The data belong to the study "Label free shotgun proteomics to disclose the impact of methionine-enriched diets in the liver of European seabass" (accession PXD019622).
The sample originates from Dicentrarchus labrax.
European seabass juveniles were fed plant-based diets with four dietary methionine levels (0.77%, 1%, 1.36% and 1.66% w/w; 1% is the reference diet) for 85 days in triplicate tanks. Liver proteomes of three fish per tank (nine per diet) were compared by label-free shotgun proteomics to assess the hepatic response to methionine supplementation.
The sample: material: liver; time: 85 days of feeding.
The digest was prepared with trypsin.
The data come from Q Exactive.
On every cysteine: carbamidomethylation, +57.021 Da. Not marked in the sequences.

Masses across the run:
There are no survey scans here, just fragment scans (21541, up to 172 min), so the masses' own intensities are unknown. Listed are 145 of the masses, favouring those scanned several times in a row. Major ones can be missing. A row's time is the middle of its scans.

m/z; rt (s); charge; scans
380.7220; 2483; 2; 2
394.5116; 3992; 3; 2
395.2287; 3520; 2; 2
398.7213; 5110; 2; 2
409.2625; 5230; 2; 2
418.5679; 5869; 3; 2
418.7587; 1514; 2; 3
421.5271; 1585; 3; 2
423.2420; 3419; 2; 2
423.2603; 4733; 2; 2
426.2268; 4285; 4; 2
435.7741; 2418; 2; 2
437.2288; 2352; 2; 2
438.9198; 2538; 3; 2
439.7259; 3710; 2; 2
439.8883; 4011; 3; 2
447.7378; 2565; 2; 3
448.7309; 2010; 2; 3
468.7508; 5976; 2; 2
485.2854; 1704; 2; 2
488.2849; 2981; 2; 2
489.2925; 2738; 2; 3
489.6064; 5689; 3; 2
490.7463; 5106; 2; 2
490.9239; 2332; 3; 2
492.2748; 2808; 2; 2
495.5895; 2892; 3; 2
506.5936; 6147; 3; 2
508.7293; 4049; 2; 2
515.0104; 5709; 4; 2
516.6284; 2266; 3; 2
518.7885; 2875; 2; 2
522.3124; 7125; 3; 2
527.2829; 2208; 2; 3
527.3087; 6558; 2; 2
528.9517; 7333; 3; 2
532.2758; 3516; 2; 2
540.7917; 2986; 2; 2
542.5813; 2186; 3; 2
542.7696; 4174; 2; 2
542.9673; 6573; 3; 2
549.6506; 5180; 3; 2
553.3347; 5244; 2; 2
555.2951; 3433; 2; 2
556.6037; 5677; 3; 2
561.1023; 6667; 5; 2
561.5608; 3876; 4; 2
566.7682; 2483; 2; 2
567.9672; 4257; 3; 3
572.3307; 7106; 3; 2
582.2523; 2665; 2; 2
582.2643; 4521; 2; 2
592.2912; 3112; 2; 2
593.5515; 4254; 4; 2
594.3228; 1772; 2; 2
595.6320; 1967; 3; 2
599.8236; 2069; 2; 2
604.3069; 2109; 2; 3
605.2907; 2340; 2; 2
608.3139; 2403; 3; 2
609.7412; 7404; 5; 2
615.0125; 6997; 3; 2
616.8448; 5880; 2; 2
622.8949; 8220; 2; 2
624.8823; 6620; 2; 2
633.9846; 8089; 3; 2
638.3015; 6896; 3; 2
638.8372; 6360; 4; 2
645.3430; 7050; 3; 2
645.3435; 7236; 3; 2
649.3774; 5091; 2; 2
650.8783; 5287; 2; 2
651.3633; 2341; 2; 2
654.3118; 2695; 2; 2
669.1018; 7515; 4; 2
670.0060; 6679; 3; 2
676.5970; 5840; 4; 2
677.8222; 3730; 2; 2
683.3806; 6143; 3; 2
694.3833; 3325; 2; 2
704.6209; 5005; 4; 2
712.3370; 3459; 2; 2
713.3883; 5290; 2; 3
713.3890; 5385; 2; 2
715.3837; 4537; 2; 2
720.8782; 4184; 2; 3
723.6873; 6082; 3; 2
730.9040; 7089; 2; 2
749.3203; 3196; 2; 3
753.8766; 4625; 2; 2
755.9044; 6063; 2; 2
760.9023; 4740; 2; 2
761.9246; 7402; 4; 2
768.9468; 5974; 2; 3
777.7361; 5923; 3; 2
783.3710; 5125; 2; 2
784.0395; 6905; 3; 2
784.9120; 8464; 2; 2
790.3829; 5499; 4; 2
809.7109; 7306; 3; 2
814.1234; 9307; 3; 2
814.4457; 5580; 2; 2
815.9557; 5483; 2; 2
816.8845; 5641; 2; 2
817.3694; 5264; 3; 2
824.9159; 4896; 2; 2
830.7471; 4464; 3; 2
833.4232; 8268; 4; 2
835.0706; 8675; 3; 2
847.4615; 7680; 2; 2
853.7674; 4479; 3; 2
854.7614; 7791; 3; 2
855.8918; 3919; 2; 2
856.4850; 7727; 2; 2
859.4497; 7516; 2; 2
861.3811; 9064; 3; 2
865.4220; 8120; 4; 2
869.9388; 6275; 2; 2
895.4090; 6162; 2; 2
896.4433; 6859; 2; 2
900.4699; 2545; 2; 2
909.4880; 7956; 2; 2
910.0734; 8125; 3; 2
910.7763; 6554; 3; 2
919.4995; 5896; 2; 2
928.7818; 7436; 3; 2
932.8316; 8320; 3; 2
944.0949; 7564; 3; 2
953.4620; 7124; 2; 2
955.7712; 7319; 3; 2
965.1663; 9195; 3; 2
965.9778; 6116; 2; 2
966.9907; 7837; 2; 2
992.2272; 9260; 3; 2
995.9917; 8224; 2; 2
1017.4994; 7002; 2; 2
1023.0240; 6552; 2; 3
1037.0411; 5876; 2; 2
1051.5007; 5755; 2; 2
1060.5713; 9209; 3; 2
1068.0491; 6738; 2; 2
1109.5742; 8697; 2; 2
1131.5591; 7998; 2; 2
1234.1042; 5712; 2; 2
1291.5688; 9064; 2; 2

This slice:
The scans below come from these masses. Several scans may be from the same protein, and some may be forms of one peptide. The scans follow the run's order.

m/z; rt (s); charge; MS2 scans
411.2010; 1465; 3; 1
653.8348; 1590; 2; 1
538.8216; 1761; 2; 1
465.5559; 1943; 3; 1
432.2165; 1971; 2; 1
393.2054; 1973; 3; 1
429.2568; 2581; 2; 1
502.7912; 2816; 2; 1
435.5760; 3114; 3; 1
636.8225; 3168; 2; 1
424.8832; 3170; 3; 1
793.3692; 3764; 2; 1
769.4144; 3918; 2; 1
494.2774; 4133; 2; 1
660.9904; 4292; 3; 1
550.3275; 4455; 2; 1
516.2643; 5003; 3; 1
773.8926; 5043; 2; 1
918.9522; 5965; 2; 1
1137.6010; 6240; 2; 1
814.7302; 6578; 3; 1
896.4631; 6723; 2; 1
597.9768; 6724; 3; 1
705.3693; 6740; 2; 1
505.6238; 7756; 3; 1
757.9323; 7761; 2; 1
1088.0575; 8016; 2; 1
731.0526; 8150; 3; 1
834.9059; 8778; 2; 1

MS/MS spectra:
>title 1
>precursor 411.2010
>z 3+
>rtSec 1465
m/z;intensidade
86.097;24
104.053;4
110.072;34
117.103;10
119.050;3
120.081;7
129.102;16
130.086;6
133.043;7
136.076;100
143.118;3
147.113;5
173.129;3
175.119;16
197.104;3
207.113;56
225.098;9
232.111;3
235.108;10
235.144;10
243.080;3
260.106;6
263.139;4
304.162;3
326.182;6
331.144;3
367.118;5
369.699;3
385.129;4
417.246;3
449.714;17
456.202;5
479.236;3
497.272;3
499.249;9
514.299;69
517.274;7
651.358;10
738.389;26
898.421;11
Candidate sequences:
1) AYVCSHPLER - 99%
Source protein: Complex I assembly factor ACAD9, mitochondrial (acad9, A0A8C4E509)
Explained peaks: 86.097 Imm-L/I, 110.072 Imm-H, 133.043 Imm-C(cam), 136.076 Imm-Y, 175.119 y1+, 197.104 int. SH-CO, 207.113 a2+, 225.098 int. SH, 232.111 int. VC-CO, 235.108 b2+, 235.144 int. YV-CO, 260.106 int. VC, 263.139 int. YV, 304.162 y2+, 326.182 y5++, 367.118 int. CSH-H2O, 369.699 y6++, 385.129 int. CSH, 417.246 y3+, 449.714 y7++, 497.272 y4-NH3+, 499.249 y8++, 514.299 y4+, 651.358 y5+, 738.389 y6+, 898.421 y7+

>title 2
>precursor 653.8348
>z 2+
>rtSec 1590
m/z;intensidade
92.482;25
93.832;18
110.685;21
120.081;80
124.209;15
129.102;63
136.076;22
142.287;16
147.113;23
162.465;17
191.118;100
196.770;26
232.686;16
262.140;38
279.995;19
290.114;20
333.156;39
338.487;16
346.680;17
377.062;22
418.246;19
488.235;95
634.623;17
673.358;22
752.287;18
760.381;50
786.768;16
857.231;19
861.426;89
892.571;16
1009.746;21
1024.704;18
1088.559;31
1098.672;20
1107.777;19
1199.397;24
Candidate sequences:
1) AFGGITSGKPEDK - 99%
Source protein: Complex I assembly factor ACAD9, mitochondrial (acad9, A0A8C4E509)
Explained peaks: 120.081 Imm-F, 129.102 y1-H2O+, 147.113 y1+, 191.118 a2+, 262.140 y2+, 333.156 b4+, 488.235 y4+, 673.358 y6+, 760.381 y7+, 861.426 y8+, 1088.559 y11+

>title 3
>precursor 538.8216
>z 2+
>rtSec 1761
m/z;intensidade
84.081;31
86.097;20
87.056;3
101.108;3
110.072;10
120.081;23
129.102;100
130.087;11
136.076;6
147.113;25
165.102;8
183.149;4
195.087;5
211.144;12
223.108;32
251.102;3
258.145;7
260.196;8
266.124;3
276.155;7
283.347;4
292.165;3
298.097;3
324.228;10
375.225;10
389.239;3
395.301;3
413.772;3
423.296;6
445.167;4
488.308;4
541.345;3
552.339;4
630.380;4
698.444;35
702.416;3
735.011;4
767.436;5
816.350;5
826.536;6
Candidate sequences:
1) SYKPLIVEK - 99%
Source protein: Tumor necrosis factor ligand superfamily member 10 (A0A8C4H9Z6)
Explained peaks: 84.081 Imm-K-NH3, 86.097 Imm-L/I, 101.108 Imm-K, 129.102 y1-H2O+, 130.087 y1-NH3+, 136.076 Imm-Y, 147.113 y1+, 223.108 a2+, 251.102 b2+, 258.145 y2-H2O+, 276.155 y2+, 324.228 int. PLI, 375.225 y3+, 413.772 y7++, 423.296 int. PLIV, 488.308 y4+, 552.339 int. PLIVE, 698.444 y6+, 702.416 b6+, 826.536 y7+
Looks chimeric with: FCHIQELK/2 at m/z 537.77, with 260.196 y2+, 389.239 y3+, 445.167 b3+, 630.380 y5+, 767.436 y6+

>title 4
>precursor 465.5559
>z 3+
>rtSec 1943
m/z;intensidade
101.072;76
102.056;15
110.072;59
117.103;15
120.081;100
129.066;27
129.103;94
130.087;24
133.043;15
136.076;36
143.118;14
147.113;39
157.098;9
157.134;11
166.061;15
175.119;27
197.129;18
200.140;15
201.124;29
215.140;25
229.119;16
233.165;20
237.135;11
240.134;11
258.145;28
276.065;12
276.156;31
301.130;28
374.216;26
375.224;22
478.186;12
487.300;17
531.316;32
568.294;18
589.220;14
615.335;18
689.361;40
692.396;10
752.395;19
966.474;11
Candidate sequences:
1) GAYHCQFGVVEK - 99%
Source protein: Complement C4B (Chido/Rodgers blood group) (LOC127366977, A0A8C4ES51)
Explained peaks: 101.072 a2+, 102.056 Imm-E, 110.072 Imm-H, 120.081 Imm-F, 129.066 b2+, 129.103 y1-H2O+, 130.087 y1-NH3+, 133.043 Imm-C(cam), 136.076 Imm-Y, 147.113 y1+, 157.098 int. GV, 201.124 int. VE-CO, 229.119 int. VE, 258.145 y2-H2O+, 276.156 y2+, 301.130 int. YH, 375.224 y3+, 531.316 y5+, 589.220 b5+, 966.474 y8+

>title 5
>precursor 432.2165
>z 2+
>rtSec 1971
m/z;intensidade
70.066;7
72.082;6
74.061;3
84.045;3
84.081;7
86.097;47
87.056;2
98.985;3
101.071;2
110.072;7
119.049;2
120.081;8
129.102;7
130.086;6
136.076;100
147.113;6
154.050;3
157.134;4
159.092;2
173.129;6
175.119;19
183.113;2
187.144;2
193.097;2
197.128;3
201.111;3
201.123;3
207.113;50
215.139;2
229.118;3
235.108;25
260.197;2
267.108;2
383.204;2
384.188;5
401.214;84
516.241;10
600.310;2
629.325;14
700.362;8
Candidate sequences:
1) YAIDPER - 99%
Source protein: Tumor necrosis factor ligand superfamily member 10 (A0A8C4H9Z6)
Explained peaks: 70.066 Imm-P, 84.045 Imm-E-H2O, 86.097 Imm-L/I, 136.076 Imm-Y, 175.119 y1+, 201.123 int. ID-CO, 207.113 a2+, 229.118 int. ID, 235.108 b2+, 383.204 y3-H2O+, 384.188 y3-NH3+, 401.214 y3+, 516.241 y4+, 629.325 y5+, 700.362 y6+

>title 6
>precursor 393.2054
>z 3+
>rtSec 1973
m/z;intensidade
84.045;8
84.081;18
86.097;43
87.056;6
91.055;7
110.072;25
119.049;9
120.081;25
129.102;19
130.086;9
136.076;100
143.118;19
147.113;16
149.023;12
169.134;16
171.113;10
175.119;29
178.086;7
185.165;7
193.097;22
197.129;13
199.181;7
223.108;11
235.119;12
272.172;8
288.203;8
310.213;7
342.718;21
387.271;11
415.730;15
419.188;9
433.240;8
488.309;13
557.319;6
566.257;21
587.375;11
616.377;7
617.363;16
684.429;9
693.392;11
Candidate sequences:
1) YSPHFLANTK - 90%
Source protein: Adenosine deaminase (ada, A0A8C4EY27)
Explained peaks: 84.081 Imm-K-NH3, 86.097 Imm-L/I, 87.056 Imm-N, 110.072 Imm-H, 120.081 Imm-F, 129.102 y1-H2O+, 130.086 y1-NH3+, 136.076 Imm-Y, 147.113 y1+, 223.108 a2+, 235.119 int. PH, 415.730 y7++, 433.240 y4+, 693.392 y6+

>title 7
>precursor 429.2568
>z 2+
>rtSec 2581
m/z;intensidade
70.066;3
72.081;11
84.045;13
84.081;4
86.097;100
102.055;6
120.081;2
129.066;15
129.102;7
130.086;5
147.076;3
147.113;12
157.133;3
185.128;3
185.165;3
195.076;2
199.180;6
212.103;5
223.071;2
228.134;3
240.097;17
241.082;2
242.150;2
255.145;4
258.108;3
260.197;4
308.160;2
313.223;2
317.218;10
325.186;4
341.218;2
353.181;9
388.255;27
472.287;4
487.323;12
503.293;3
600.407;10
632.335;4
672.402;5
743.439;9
Candidate sequences:
1) EQLVAGLK - 99%
Source protein: Aspartate aminotransferase (LOC127351628, A0A8C4EX55)
Explained peaks: 72.081 Imm-V, 84.045 Imm-E-H2O, 84.081 Imm-K-NH3, 86.097 Imm-L/I, 102.055 a1+, 129.066 int. AG, 129.102 y1-H2O+, 130.086 y1-NH3+, 147.113 y1+, 228.134 int. VAG, 240.097 b2-H2O+, 241.082 b2-NH3+, 242.150 int. QL, 258.108 b2+, 260.197 y2+, 317.218 y3+, 341.218 int. QLV, 353.181 b3-H2O+, 388.255 y4+, 487.323 y5+, 600.407 y6+

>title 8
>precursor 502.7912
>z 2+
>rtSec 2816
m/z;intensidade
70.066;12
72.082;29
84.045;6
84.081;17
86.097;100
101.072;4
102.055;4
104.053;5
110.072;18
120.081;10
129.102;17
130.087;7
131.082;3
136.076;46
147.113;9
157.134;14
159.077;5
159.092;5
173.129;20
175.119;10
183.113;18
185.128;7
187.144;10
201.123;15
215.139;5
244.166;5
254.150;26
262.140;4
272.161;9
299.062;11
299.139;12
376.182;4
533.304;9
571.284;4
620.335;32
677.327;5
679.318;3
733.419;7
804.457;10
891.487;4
Candidate sequences:
1) LSALSSSLAR - 99%
Source protein: Pescadillo homolog (PES1, A0A8C4H3M8)
Explained peaks: 86.097 Imm-L/I, 131.082 int. SA-CO, 157.134 int. AL-CO, 159.077 int. SA, 173.129 a2+, 175.119 y1+, 183.113 b2-H2O+, 185.128 int. AL, 201.123 b2+, 244.166 a3+, 254.150 b3-H2O+, 272.161 b3+, 533.304 y5+, 620.335 y6+, 733.419 y7+, 804.457 y8+, 891.487 y9+

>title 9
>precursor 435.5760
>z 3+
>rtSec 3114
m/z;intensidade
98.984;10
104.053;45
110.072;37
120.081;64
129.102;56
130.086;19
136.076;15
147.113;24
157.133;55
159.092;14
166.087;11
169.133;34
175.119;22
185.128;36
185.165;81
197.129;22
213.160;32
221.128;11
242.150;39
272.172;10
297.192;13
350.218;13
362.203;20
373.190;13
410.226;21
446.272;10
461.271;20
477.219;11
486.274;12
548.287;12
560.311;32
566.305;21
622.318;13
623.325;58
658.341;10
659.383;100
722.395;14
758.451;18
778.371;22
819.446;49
Candidate sequences:
1) IALGMPVGPNAHK - 99%
Source protein: Splicing factor 3b, subunit 2 (sf3b2, A0A8P4KD26)
Explained peaks: 104.053 Imm-M, 110.072 Imm-H, 129.102 y1-H2O+, 130.086 y1-NH3+, 147.113 y1+, 157.133 a2+, 185.128 b2+, 242.150 int. ALG, 373.190 int. ALGM, 410.226 y8++, 486.274 b5+, 566.305 y5+, 623.325 y6+, 722.395 y7+, 819.446 y8+
Looks chimeric with: IVVNLTGR/2 at m/z 436.27, with 175.119 y1+, 213.160 b2+, 446.272 y4+, 560.311 y5+, 659.383 y6+, 758.451 y7+

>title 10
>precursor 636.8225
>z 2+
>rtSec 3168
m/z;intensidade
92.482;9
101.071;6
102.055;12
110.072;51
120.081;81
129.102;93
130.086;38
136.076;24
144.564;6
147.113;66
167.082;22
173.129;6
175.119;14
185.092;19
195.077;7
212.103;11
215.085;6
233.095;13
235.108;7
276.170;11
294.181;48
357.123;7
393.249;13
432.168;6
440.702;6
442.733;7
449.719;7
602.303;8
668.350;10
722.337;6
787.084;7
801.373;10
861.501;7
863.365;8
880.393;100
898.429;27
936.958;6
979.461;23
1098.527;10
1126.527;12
Candidate sequences:
1) RPGYGAYDVFK - 90%
Source protein: Eukaryotic translation initiation factor 2 subunit 1 (eif2s1b, A0A8C4IF41)
Explained peaks: 120.081 Imm-F, 129.102 y1-H2O+, 130.086 y1-NH3+, 136.076 Imm-Y, 147.113 y1+, 235.108 int. AY, 276.170 y2-H2O+, 294.181 y2+, 393.249 y3+, 440.702 b8++, 602.303 b6+, 863.365 b8-NH3+, 880.393 b8+, 979.461 b9+, 1098.527 y10-H2O+, 1126.527 b10+

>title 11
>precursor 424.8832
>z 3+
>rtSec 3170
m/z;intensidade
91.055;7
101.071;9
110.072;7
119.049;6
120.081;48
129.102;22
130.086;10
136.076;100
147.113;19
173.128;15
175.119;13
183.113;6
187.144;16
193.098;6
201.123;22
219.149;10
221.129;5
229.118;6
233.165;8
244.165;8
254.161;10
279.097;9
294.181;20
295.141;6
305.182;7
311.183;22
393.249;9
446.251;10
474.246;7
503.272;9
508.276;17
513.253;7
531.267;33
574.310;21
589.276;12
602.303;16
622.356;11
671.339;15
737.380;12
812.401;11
Same neutral mass as scan 10, at another charge and at about the same time. Shared peaks include scan 10's b6+, y1+, y2+ and y3+.
Candidate sequences:
1) RPGYGAYDVFK - 99%
Source protein: Eukaryotic translation initiation factor 2 subunit 1 (eif2s1b, A0A8C4IF41)
Explained peaks: 120.081 Imm-F, 129.102 y1-H2O+, 130.086 y1-NH3+, 136.076 Imm-Y, 147.113 y1+, 254.161 b2+, 279.097 int. YD, 294.181 y2+, 311.183 b3+, 393.249 y3+, 446.251 a4+, 474.246 b4+, 503.272 a5+, 508.276 y4+, 513.253 b5-H2O+, 531.267 b5+, 574.310 a6+, 602.303 b6+, 671.339 y5+

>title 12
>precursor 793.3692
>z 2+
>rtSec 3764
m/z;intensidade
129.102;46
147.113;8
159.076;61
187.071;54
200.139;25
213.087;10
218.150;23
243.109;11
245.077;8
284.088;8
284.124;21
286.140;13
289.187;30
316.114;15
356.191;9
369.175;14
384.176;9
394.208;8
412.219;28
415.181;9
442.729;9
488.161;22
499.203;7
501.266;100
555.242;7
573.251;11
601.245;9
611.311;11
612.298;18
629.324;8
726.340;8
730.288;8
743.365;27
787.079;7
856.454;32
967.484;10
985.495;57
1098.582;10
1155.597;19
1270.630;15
Candidate sequences:
1) DAEDGLELNQPDAKA - 99%
Source protein: Solute carrier family 22 member 16 (slc22a16, A0A8C4EX04)
Explained peaks: 159.076 a2+, 187.071 b2+, 200.139 y2-H2O+, 213.087 int. PD, 218.150 y2+, 243.109 int. NQ, 245.077 int. ED, 284.124 int. PDA, 286.140 int. DGL, 289.187 y3+, 316.114 b3+, 356.191 int. LNQ, 412.219 int. PDAK, 415.181 int. EDGL, 488.161 b5+, 501.266 y5+, 573.251 a6+, 601.245 b6+, 611.311 y6-H2O+, 612.298 y6-NH3+, 629.324 y6+, 726.340 y7-NH3+, 730.288 b7+, 743.365 y7+, 856.454 y8+, 967.484 y9-H2O+, 985.495 y9+, 1098.582 y10+, 1155.597 y11+, 1270.630 y12+

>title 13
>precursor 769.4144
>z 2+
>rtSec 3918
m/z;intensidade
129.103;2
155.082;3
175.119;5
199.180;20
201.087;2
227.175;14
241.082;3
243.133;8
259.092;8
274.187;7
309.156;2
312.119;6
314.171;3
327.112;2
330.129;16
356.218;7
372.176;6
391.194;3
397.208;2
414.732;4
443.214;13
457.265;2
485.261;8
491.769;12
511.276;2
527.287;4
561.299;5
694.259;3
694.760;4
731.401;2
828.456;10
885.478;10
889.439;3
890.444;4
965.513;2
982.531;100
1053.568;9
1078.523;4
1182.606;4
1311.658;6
Candidate sequences:
1) IIEEAPGPGISAEVR - 99%
Source protein: Methylcrotonoyl-CoA carboxylase subunit alpha, mitochondrial (mccc1, A0A8C4HRE8)
Explained peaks: 155.082 int. PG, 175.119 y1+, 199.180 a2+, 201.087 int. EA, 227.175 b2+, 241.082 int. EE-H2O, 243.133 int. IE, 259.092 int. EE, 274.187 y2+, 309.156 int. PGPG, 312.119 int. EEA-H2O, 330.129 int. EEA, 356.218 b3+, 372.176 int. IEE, 414.732 y8++, 443.214 int. IEEA, 457.265 a4+, 485.261 b4+, 491.769 y10++, 527.287 y11++, 561.299 y5+, 731.401 y7+, 828.456 y8+, 885.478 y9+, 965.513 y10-NH3+, 982.531 y10+, 1053.568 y11+, 1182.606 y12+, 1311.658 y13+

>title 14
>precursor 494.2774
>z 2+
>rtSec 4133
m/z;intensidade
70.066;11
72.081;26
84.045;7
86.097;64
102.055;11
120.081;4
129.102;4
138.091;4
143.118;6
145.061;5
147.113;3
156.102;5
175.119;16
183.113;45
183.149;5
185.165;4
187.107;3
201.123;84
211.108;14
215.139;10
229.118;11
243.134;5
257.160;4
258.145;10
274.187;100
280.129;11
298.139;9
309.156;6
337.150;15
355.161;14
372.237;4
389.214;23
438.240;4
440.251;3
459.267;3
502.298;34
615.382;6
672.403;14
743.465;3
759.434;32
Candidate sequences:
1) EVSGLLDVR - 99%
Source protein: Tumor necrosis factor ligand superfamily member 10 (A0A8C4H9Z6)
Explained peaks: 72.081 Imm-V, 84.045 Imm-E-H2O, 86.097 Imm-L/I, 102.055 a1+, 145.061 int. SG, 175.119 y1+, 187.107 int. VS, 201.123 a2+, 211.108 b2-H2O+, 229.118 b2+, 257.160 y2-NH3+, 258.145 int. SGL, 274.187 y2+, 298.139 b3-H2O+, 355.161 b4-H2O+, 389.214 y3+, 502.298 y4+, 615.382 y5+, 672.403 y6+, 759.434 y7+

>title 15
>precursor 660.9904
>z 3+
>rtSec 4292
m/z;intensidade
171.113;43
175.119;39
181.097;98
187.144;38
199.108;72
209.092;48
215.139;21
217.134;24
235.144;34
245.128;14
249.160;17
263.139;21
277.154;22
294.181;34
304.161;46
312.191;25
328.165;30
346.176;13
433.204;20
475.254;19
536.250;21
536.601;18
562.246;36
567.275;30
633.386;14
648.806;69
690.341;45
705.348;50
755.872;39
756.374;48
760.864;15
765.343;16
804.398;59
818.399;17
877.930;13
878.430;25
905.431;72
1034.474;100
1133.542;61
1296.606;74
Candidate sequences:
1) EPFPTIYVESQKEEER - 99%
Source protein: Asparagine--tRNA ligase, cytoplasmic (nars1, A0A8P4FX03)
Explained peaks: 175.119 y1+, 187.144 int. TI-CO, 199.108 a2+, 209.092 b2-H2O+, 215.139 int. TI, 217.134 int. PF-CO, 235.144 int. YV-CO, 245.128 int. PF, 249.160 int. IY-CO, 263.139 int. YV, 277.154 int. IY, 294.181 int. PTI-H2O, 304.161 y2+, 312.191 int. PTI, 346.176 a3+, 433.204 y3+, 475.254 int. PTIY, 536.601 y13+++, 562.246 y4+, 567.275 y9++, 648.806 y10++, 690.341 y5+, 705.348 y11++, 755.872 y12++, 756.374 y12++ 13C, 804.398 y13++, 818.399 y6+, 877.930 y14++, 878.430 y14++ 13C, 905.431 y7+, 1034.474 y8+, 1133.542 y9+, 1296.606 y10+

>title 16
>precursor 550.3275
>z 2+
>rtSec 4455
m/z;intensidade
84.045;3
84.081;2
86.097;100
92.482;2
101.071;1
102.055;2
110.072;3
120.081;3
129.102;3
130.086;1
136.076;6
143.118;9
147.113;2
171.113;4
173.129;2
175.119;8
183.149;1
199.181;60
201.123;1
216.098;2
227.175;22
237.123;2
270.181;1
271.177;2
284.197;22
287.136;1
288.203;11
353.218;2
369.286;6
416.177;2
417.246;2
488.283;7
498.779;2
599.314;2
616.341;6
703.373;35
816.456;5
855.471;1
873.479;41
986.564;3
Candidate sequences:
1) LLGISQAEIR - 99%
Source protein: FinTRIM family, member 82 (ftr82, A0A8P4GAA8)
Explained peaks: 84.045 Imm-E-H2O, 86.097 Imm-L/I, 101.071 Imm-Q, 102.055 Imm-E, 143.118 int. LG-CO, 171.113 int. LG, 173.129 int. IS-CO, 175.119 y1+, 199.181 a2+, 201.123 int. IS, 216.098 int. SQ, 227.175 b2+, 271.177 y2-NH3+, 284.197 b3+, 287.136 int. SQA, 288.203 y2+, 416.177 int. SQAE, 417.246 y3+, 488.283 y4+, 599.314 y5-NH3+, 616.341 y5+, 703.373 y6+, 816.456 y7+, 855.471 y8-H2O+, 873.479 y8+, 986.564 y9+

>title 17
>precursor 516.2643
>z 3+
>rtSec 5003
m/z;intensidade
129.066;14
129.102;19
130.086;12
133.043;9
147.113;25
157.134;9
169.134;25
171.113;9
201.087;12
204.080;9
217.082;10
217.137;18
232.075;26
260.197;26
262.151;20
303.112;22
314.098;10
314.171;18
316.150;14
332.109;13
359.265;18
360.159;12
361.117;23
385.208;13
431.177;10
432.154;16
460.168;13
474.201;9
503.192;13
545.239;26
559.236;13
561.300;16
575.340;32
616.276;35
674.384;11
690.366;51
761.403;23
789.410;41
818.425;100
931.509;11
Candidate sequences:
1) ACAELALGADSEVLK - 99%
Source protein: Aspartate aminotransferase (LOC127351628, A0A8C4EX55)
Explained peaks: 129.066 int. GA, 129.102 y1-H2O+, 130.086 y1-NH3+, 133.043 Imm-C(cam), 147.113 y1+, 171.113 int. LG, 201.087 int. AE, 204.080 a2+, 217.082 int. SE, 232.075 b2+, 260.197 y2+, 303.112 b3+, 314.098 int. DSE-H2O, 314.171 int. AEL, 316.150 int. SEV, 332.109 int. DSE, 359.265 y3+, 361.117 int. CAE, 385.208 int. AELA, 431.177 int. DSEV, 432.154 b4+, 474.201 int. CAEL, 545.239 b5+, 575.340 y5+, 616.276 b6+, 690.366 y6+, 761.403 y7+, 818.425 y8+, 931.509 y9+

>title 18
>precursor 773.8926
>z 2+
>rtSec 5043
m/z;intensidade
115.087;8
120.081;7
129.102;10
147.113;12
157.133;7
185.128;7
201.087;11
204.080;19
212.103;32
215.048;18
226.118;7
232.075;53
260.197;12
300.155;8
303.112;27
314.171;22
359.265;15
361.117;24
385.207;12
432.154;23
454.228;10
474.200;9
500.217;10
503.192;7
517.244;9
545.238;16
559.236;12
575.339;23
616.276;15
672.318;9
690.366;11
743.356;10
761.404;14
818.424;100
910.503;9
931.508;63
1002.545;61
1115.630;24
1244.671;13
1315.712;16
The same neutral mass as scan 17, in a different charge state. The peaks in common include scan 17's y1+, y2+, y3+, y5+, y6+, y7+, y8+ and y9+.
Candidate sequences:
1) ACAELALGADSEVLK - 99%
Source protein: Aspartate aminotransferase (LOC127351628, A0A8C4EX55)
Explained peaks: 129.102 y1-H2O+, 147.113 y1+, 157.133 int. LA-CO, 185.128 int. LA, 201.087 int. AE, 204.080 a2+, 232.075 b2+, 260.197 y2+, 303.112 b3+, 314.171 int. AEL, 359.265 y3+, 361.117 int. CAE, 385.207 int. AELA, 432.154 b4+, 474.200 int. CAEL, 517.244 a5+, 545.238 b5+, 575.339 y5+, 616.276 b6+, 690.366 y6+, 761.404 y7+, 818.424 y8+, 931.508 y9+, 1002.545 y10+, 1115.630 y11+, 1244.671 y12+, 1315.712 y13+

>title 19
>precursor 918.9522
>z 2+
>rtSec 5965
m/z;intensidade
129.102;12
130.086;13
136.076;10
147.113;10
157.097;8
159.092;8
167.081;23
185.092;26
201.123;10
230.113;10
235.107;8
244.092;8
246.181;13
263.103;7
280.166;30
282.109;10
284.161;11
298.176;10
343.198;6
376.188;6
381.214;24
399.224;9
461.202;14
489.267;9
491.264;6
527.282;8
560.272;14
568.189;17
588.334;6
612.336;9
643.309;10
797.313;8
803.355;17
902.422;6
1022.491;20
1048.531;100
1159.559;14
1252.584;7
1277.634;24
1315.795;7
Candidate sequences:
1) FDPSLTQPSFEVQDVK - 90%
Source protein: Haloacid dehalogenase-like hydrolase domain-containing 5 (hdhd5, A0A8C4DLK7)
Explained peaks: 129.102 y1-H2O+, 130.086 y1-NH3+, 147.113 y1+, 157.097 int. PS-CO, 167.081 int. PS-H2O, 185.092 int. PS, 201.123 int. SL, 230.113 int. TQ, 235.107 a2+, 244.092 int. QD, 246.181 y2+, 263.103 b2+, 280.166 int. PSL-H2O, 298.176 int. PSL, 343.198 y3-H2O+, 376.188 int. FEV, 399.224 int. PSLT, 461.202 int. PSFE, 489.267 y4+, 527.282 int. PSLTQ, 560.272 b5+, 588.334 y5+, 643.309 b6-H2O+, 1048.531 y9+, 1159.559 y10-NH3+, 1277.634 y11+

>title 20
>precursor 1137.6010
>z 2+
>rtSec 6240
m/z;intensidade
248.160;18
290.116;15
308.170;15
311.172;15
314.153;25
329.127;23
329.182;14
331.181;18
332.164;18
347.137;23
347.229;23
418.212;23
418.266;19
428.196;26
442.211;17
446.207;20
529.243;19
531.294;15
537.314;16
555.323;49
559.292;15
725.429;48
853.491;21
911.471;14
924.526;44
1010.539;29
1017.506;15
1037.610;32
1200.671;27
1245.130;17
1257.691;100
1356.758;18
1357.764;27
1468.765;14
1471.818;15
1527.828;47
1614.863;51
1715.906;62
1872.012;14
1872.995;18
Candidate sequences:
1) ISMAGVTSGNVGYLAQGIHAVTK - 99%
Source protein: Aspartate aminotransferase (LOC127351628, A0A8C4EX55)
Explained peaks: 248.160 y2+, 290.116 int. SMA, 308.170 int. GIH, 314.153 b3-H2O+, 329.182 int. AGVT, 332.164 b3+, 347.137 int. SMAG, 347.229 y3+, 418.266 y4+, 442.211 b5-H2O+, 531.294 a6+, 537.314 y5-H2O+, 555.323 y5+, 559.292 b6+, 725.429 y7+, 853.491 y8+, 924.526 y9+, 1017.506 b11+, 1037.610 y10+, 1200.671 y11+, 1257.691 y12+, 1356.758 y13+, 1357.764 y13+ 13C, 1527.828 y15+, 1614.863 y16+, 1715.906 y17+, 1872.012 y19+

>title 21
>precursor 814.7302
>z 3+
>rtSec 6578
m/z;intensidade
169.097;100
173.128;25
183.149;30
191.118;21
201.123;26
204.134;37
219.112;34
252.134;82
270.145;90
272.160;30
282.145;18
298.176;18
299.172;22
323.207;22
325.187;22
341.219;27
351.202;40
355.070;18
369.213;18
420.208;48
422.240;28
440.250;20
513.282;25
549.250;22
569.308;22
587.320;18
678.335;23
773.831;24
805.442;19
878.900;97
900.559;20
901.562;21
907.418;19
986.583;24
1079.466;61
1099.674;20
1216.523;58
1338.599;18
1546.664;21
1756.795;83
Candidate sequences: unidentified

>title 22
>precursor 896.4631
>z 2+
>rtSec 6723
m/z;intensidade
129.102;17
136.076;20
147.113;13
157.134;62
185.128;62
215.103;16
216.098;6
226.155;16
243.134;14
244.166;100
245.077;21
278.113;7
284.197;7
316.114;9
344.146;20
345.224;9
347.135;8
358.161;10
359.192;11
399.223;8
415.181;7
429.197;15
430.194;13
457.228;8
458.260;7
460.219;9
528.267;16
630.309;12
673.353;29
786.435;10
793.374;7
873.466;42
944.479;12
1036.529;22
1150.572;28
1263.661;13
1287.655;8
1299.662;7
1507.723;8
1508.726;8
Candidate sequences:
1) LEYVTELAVQADDGLR - 90%
Source protein: von Willebrand factor A domain-containing protein 5A (A0A8P4GGA4)
Explained peaks: 136.076 Imm-Y, 243.134 b2+, 345.224 y3+, 944.479 y9+, 1287.655 y12+

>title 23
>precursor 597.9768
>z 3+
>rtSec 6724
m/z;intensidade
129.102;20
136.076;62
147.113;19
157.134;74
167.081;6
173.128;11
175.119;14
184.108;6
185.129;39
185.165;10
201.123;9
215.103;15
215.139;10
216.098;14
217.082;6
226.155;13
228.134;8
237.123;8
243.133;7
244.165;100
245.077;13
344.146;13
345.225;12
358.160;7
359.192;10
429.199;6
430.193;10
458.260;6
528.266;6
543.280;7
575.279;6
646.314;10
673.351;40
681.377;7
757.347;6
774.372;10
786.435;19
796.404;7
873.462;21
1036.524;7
Candidate sequences:
1) LEYVTELAVQADDGLR - 90%
Source protein: von Willebrand factor A domain-containing protein 5A (A0A8P4GGA4)
Explained peaks: 136.076 Imm-Y, 175.119 y1+, 215.139 a2+, 243.133 b2+, 345.225 y3+, 575.279 y5+, 646.314 y6+, 757.347 y7-NH3+, 774.372 y7+

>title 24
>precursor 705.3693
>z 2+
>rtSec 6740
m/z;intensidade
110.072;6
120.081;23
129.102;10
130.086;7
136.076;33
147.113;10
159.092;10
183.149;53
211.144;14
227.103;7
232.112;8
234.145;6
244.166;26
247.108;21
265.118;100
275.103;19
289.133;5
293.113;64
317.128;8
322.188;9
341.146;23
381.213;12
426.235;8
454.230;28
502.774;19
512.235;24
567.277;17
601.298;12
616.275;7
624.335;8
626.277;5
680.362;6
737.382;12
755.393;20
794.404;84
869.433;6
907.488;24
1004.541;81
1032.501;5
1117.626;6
Candidate sequences:
1) EYLPIGGLGEFSK - 99%
Source protein: Aspartate aminotransferase (LOC127351628, A0A8C4EX55)
Explained peaks: 120.081 Imm-F, 129.102 y1-H2O+, 130.086 y1-NH3+, 136.076 Imm-Y, 147.113 y1+, 183.149 int. LP-CO, 211.144 int. LP, 234.145 y2+, 265.118 a2+, 275.103 b2-H2O+, 293.113 b2+, 381.213 y3+, 502.774 y10++, 567.277 y5+, 680.362 y6+, 737.382 y7+, 794.404 y8+, 907.488 y9+, 1004.541 y10+, 1117.626 y11+

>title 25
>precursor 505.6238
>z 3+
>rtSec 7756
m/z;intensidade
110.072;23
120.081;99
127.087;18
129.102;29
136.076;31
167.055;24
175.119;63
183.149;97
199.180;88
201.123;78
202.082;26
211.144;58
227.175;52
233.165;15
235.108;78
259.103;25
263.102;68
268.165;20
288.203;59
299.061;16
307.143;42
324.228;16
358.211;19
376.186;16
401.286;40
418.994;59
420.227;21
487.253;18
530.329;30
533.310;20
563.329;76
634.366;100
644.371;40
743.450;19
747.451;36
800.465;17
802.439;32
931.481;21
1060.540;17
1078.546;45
Candidate sequences:
1) ILPIFEGTNEILR - 99%
Source protein: Complex I assembly factor ACAD9, mitochondrial (acad9, A0A8C4E509)
Explained peaks: 120.081 Imm-F, 175.119 y1+, 199.180 a2+, 227.175 b2+, 288.203 y2+, 324.228 b3+, 358.211 int. PIF, 401.286 y3+, 487.253 int. PIFE, 530.329 y4+, 644.371 y5+, 802.439 y7+, 931.481 y8+, 1060.540 y9-H2O+, 1078.546 y9+

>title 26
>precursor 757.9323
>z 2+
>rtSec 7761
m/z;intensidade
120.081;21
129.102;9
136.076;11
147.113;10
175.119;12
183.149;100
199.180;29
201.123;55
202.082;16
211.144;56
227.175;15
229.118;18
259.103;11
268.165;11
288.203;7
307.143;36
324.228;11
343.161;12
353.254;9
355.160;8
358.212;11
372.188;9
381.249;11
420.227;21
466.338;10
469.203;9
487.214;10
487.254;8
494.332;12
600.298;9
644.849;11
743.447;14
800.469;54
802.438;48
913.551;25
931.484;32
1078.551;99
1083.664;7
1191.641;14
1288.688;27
Same neutral mass as scan 25, in a different charge state and at about the same time. Recurring here: scan 25's b2+, b3+, y1+, y2+, y7+, y8+ and y9+.
Candidate sequences:
1) ILPIFEGTNEILR - 99%
Source protein: Complex I assembly factor ACAD9, mitochondrial (acad9, A0A8C4E509)
Explained peaks: 120.081 Imm-F, 175.119 y1+, 199.180 a2+, 227.175 b2+, 288.203 y2+, 324.228 b3+, 358.212 int. PIF, 487.254 int. PIFE, 644.849 y11++, 802.438 y7+, 931.484 y8+, 1078.551 y9+, 1191.641 y10+, 1288.688 y11+

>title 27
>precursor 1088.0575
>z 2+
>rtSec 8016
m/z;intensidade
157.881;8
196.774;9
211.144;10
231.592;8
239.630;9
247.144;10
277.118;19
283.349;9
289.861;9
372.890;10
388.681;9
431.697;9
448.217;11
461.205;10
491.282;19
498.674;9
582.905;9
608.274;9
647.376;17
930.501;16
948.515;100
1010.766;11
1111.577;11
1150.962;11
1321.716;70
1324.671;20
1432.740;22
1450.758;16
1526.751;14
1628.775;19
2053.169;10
Candidate sequences:
1) FETTFVEPLYPGFGVGTSVK - 90%
Source protein: FinTRIM family, member 82 (ftr82, A0A8P4GAA8)
Explained peaks: 211.144 int. PL, 247.144 int. FV, 277.118 b2+, 461.205 b4-H2O+, 491.282 y5+, 608.274 b5-H2O+, 647.376 y7+, 930.501 y10-H2O+, 948.515 y10+, 1111.577 y11+, 1321.716 y13+, 1432.740 y14-H2O+, 1450.758 y14+

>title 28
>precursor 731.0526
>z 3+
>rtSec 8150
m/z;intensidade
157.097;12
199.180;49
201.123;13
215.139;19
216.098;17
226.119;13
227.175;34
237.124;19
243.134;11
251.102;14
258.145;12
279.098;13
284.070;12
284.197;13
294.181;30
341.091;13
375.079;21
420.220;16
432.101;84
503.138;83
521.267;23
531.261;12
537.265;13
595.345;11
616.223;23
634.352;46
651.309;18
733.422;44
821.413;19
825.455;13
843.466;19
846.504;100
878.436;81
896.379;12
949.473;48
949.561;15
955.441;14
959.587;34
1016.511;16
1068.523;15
Candidate sequences:
1) LLGVETVMLTNAAGGLNQDFK - 90%
Source protein: Purine nucleoside phosphorylase (A0A8C4HG48)
Explained peaks: 199.180 a2+, 227.175 b2+, 284.197 b3+, 294.181 y2+, 537.265 y4+, 595.345 b6-H2O+, 651.309 y5+, 821.413 y7+, 825.455 b8-H2O+, 843.466 b8+, 878.436 y8+, 949.473 y9+

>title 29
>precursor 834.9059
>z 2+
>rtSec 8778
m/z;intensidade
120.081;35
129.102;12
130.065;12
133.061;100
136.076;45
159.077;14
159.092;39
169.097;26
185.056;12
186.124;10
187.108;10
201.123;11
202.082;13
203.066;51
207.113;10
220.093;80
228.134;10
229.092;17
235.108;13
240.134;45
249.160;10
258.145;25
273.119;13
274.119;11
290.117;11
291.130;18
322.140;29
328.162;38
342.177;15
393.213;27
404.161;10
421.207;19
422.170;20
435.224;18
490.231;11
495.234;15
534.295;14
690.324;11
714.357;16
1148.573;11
Candidate sequences:
1) VSAYISWINNVMASN - 99%
Source protein: pancreatic elastase II (A0A8C4GJ09)
Explained peaks: 133.061 y1+, 136.076 Imm-Y, 159.077 int. SA, 159.092 Imm-W, 169.097 b2-H2O+, 187.108 b2+, 201.123 int. IS, 202.082 y2-H2O+, 203.066 y2-NH3+, 207.113 int. AY-CO, 220.093 y2+, 228.134 int. IN, 229.092 int. NN, 235.108 int. AY, 240.134 b3-H2O+, 258.145 b3+, 273.119 y3-H2O+, 274.119 int. SW, 290.117 int. MAS, 291.130 y3+, 322.140 int. SAY, 328.162 int. NNV, 342.177 int. INN, 393.213 a4+, 404.161 y4-H2O+, 421.207 b4+, 422.170 y4+, 435.224 int. SAYI, 534.295 b5+, 1148.573 b10+

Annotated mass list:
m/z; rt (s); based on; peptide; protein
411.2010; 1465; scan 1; AYVCSHPLER; acad9
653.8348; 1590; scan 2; AFGGITSGKPEDK; acad9
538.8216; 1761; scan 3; SYKPLIVEK; Tumor necrosis factor ligand superfamily member 10 (A0A8C4H9Z6)
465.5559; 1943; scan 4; GAYHCQFGVVEK; Complement C4B (Chido/Rodgers blood group) (A0A8C4ES51)
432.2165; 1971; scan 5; YAIDPER; Tumor necrosis factor ligand superfamily member 10 (A0A8C4H9Z6)
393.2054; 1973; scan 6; YSPHFLANTK; ada
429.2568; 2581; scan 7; EQLVAGLK; Aspartate aminotransferase (A0A8C4EX55)
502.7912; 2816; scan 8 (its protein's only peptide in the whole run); LSALSSSLAR; PES1 (rests on one peptide)
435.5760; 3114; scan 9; IALGMPVGPNAHK; sf3b2
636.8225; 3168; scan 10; RPGYGAYDVFK; eif2s1b
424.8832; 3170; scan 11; RPGYGAYDVFK; eif2s1b
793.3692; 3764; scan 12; DAEDGLELNQPDAKA; slc22a16
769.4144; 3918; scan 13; IIEEAPGPGISAEVR; mccc1
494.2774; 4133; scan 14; EVSGLLDVR; Tumor necrosis factor ligand superfamily member 10 (A0A8C4H9Z6)
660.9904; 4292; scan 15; EPFPTIYVESQKEEER; nars1
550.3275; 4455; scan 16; LLGISQAEIR; ftr82
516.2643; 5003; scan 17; ACAELALGADSEVLK; Aspartate aminotransferase (A0A8C4EX55)
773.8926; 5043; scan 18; ACAELALGADSEVLK; Aspartate aminotransferase (A0A8C4EX55)
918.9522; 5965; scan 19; FDPSLTQPSFEVQDVK; hdhd5
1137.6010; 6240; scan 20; ISMAGVTSGNVGYLAQGIHAVTK; Aspartate aminotransferase (A0A8C4EX55)
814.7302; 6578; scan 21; unknown; -
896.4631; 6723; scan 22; LEYVTELAVQADDGLR; von Willebrand factor A domain-containing protein 5A (A0A8P4GGA4)
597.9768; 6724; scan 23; LEYVTELAVQADDGLR; von Willebrand factor A domain-containing protein 5A (A0A8P4GGA4)
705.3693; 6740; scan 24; EYLPIGGLGEFSK; Aspartate aminotransferase (A0A8C4EX55)
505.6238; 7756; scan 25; ILPIFEGTNEILR; acad9
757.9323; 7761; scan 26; ILPIFEGTNEILR; acad9
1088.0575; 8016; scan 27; FETTFVEPLYPGFGVGTSVK; ftr82
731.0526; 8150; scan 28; LLGVETVMLTNAAGGLNQDFK; Purine nucleoside phosphorylase (A0A8C4HG48)
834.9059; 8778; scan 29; VSAYISWINNVMASN; pancreatic elastase II (A0A8C4GJ09)

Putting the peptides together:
- Scans 1, 2, 25 and 26: 3 peptides of Complex I assembly factor ACAD9, mitochondrial (acad9, A0A8C4E509). These scans cover residues 266-278, 437-449 and 626-635 of its 637 residues.
- Scans 3, 5 and 14: 3 peptides of Tumor necrosis factor ligand superfamily member 10 (A0A8C4H9Z6). These scans cover residues 183-189, 305-313 and 321-329 of its 738 residues.
- Scans 7, 17, 18, 20 and 24: 4 peptides of Aspartate aminotransferase (LOC127351628, A0A8C4EX55). These scans cover residues 94-121, 355-362 and 407-429 of its 429 residues.
- Scans 16 and 27: 2 peptides of FinTRIM family, member 82 (ftr82, A0A8P4GAA8). These scans cover residues 199-208 and 550-569 of its 574 residues.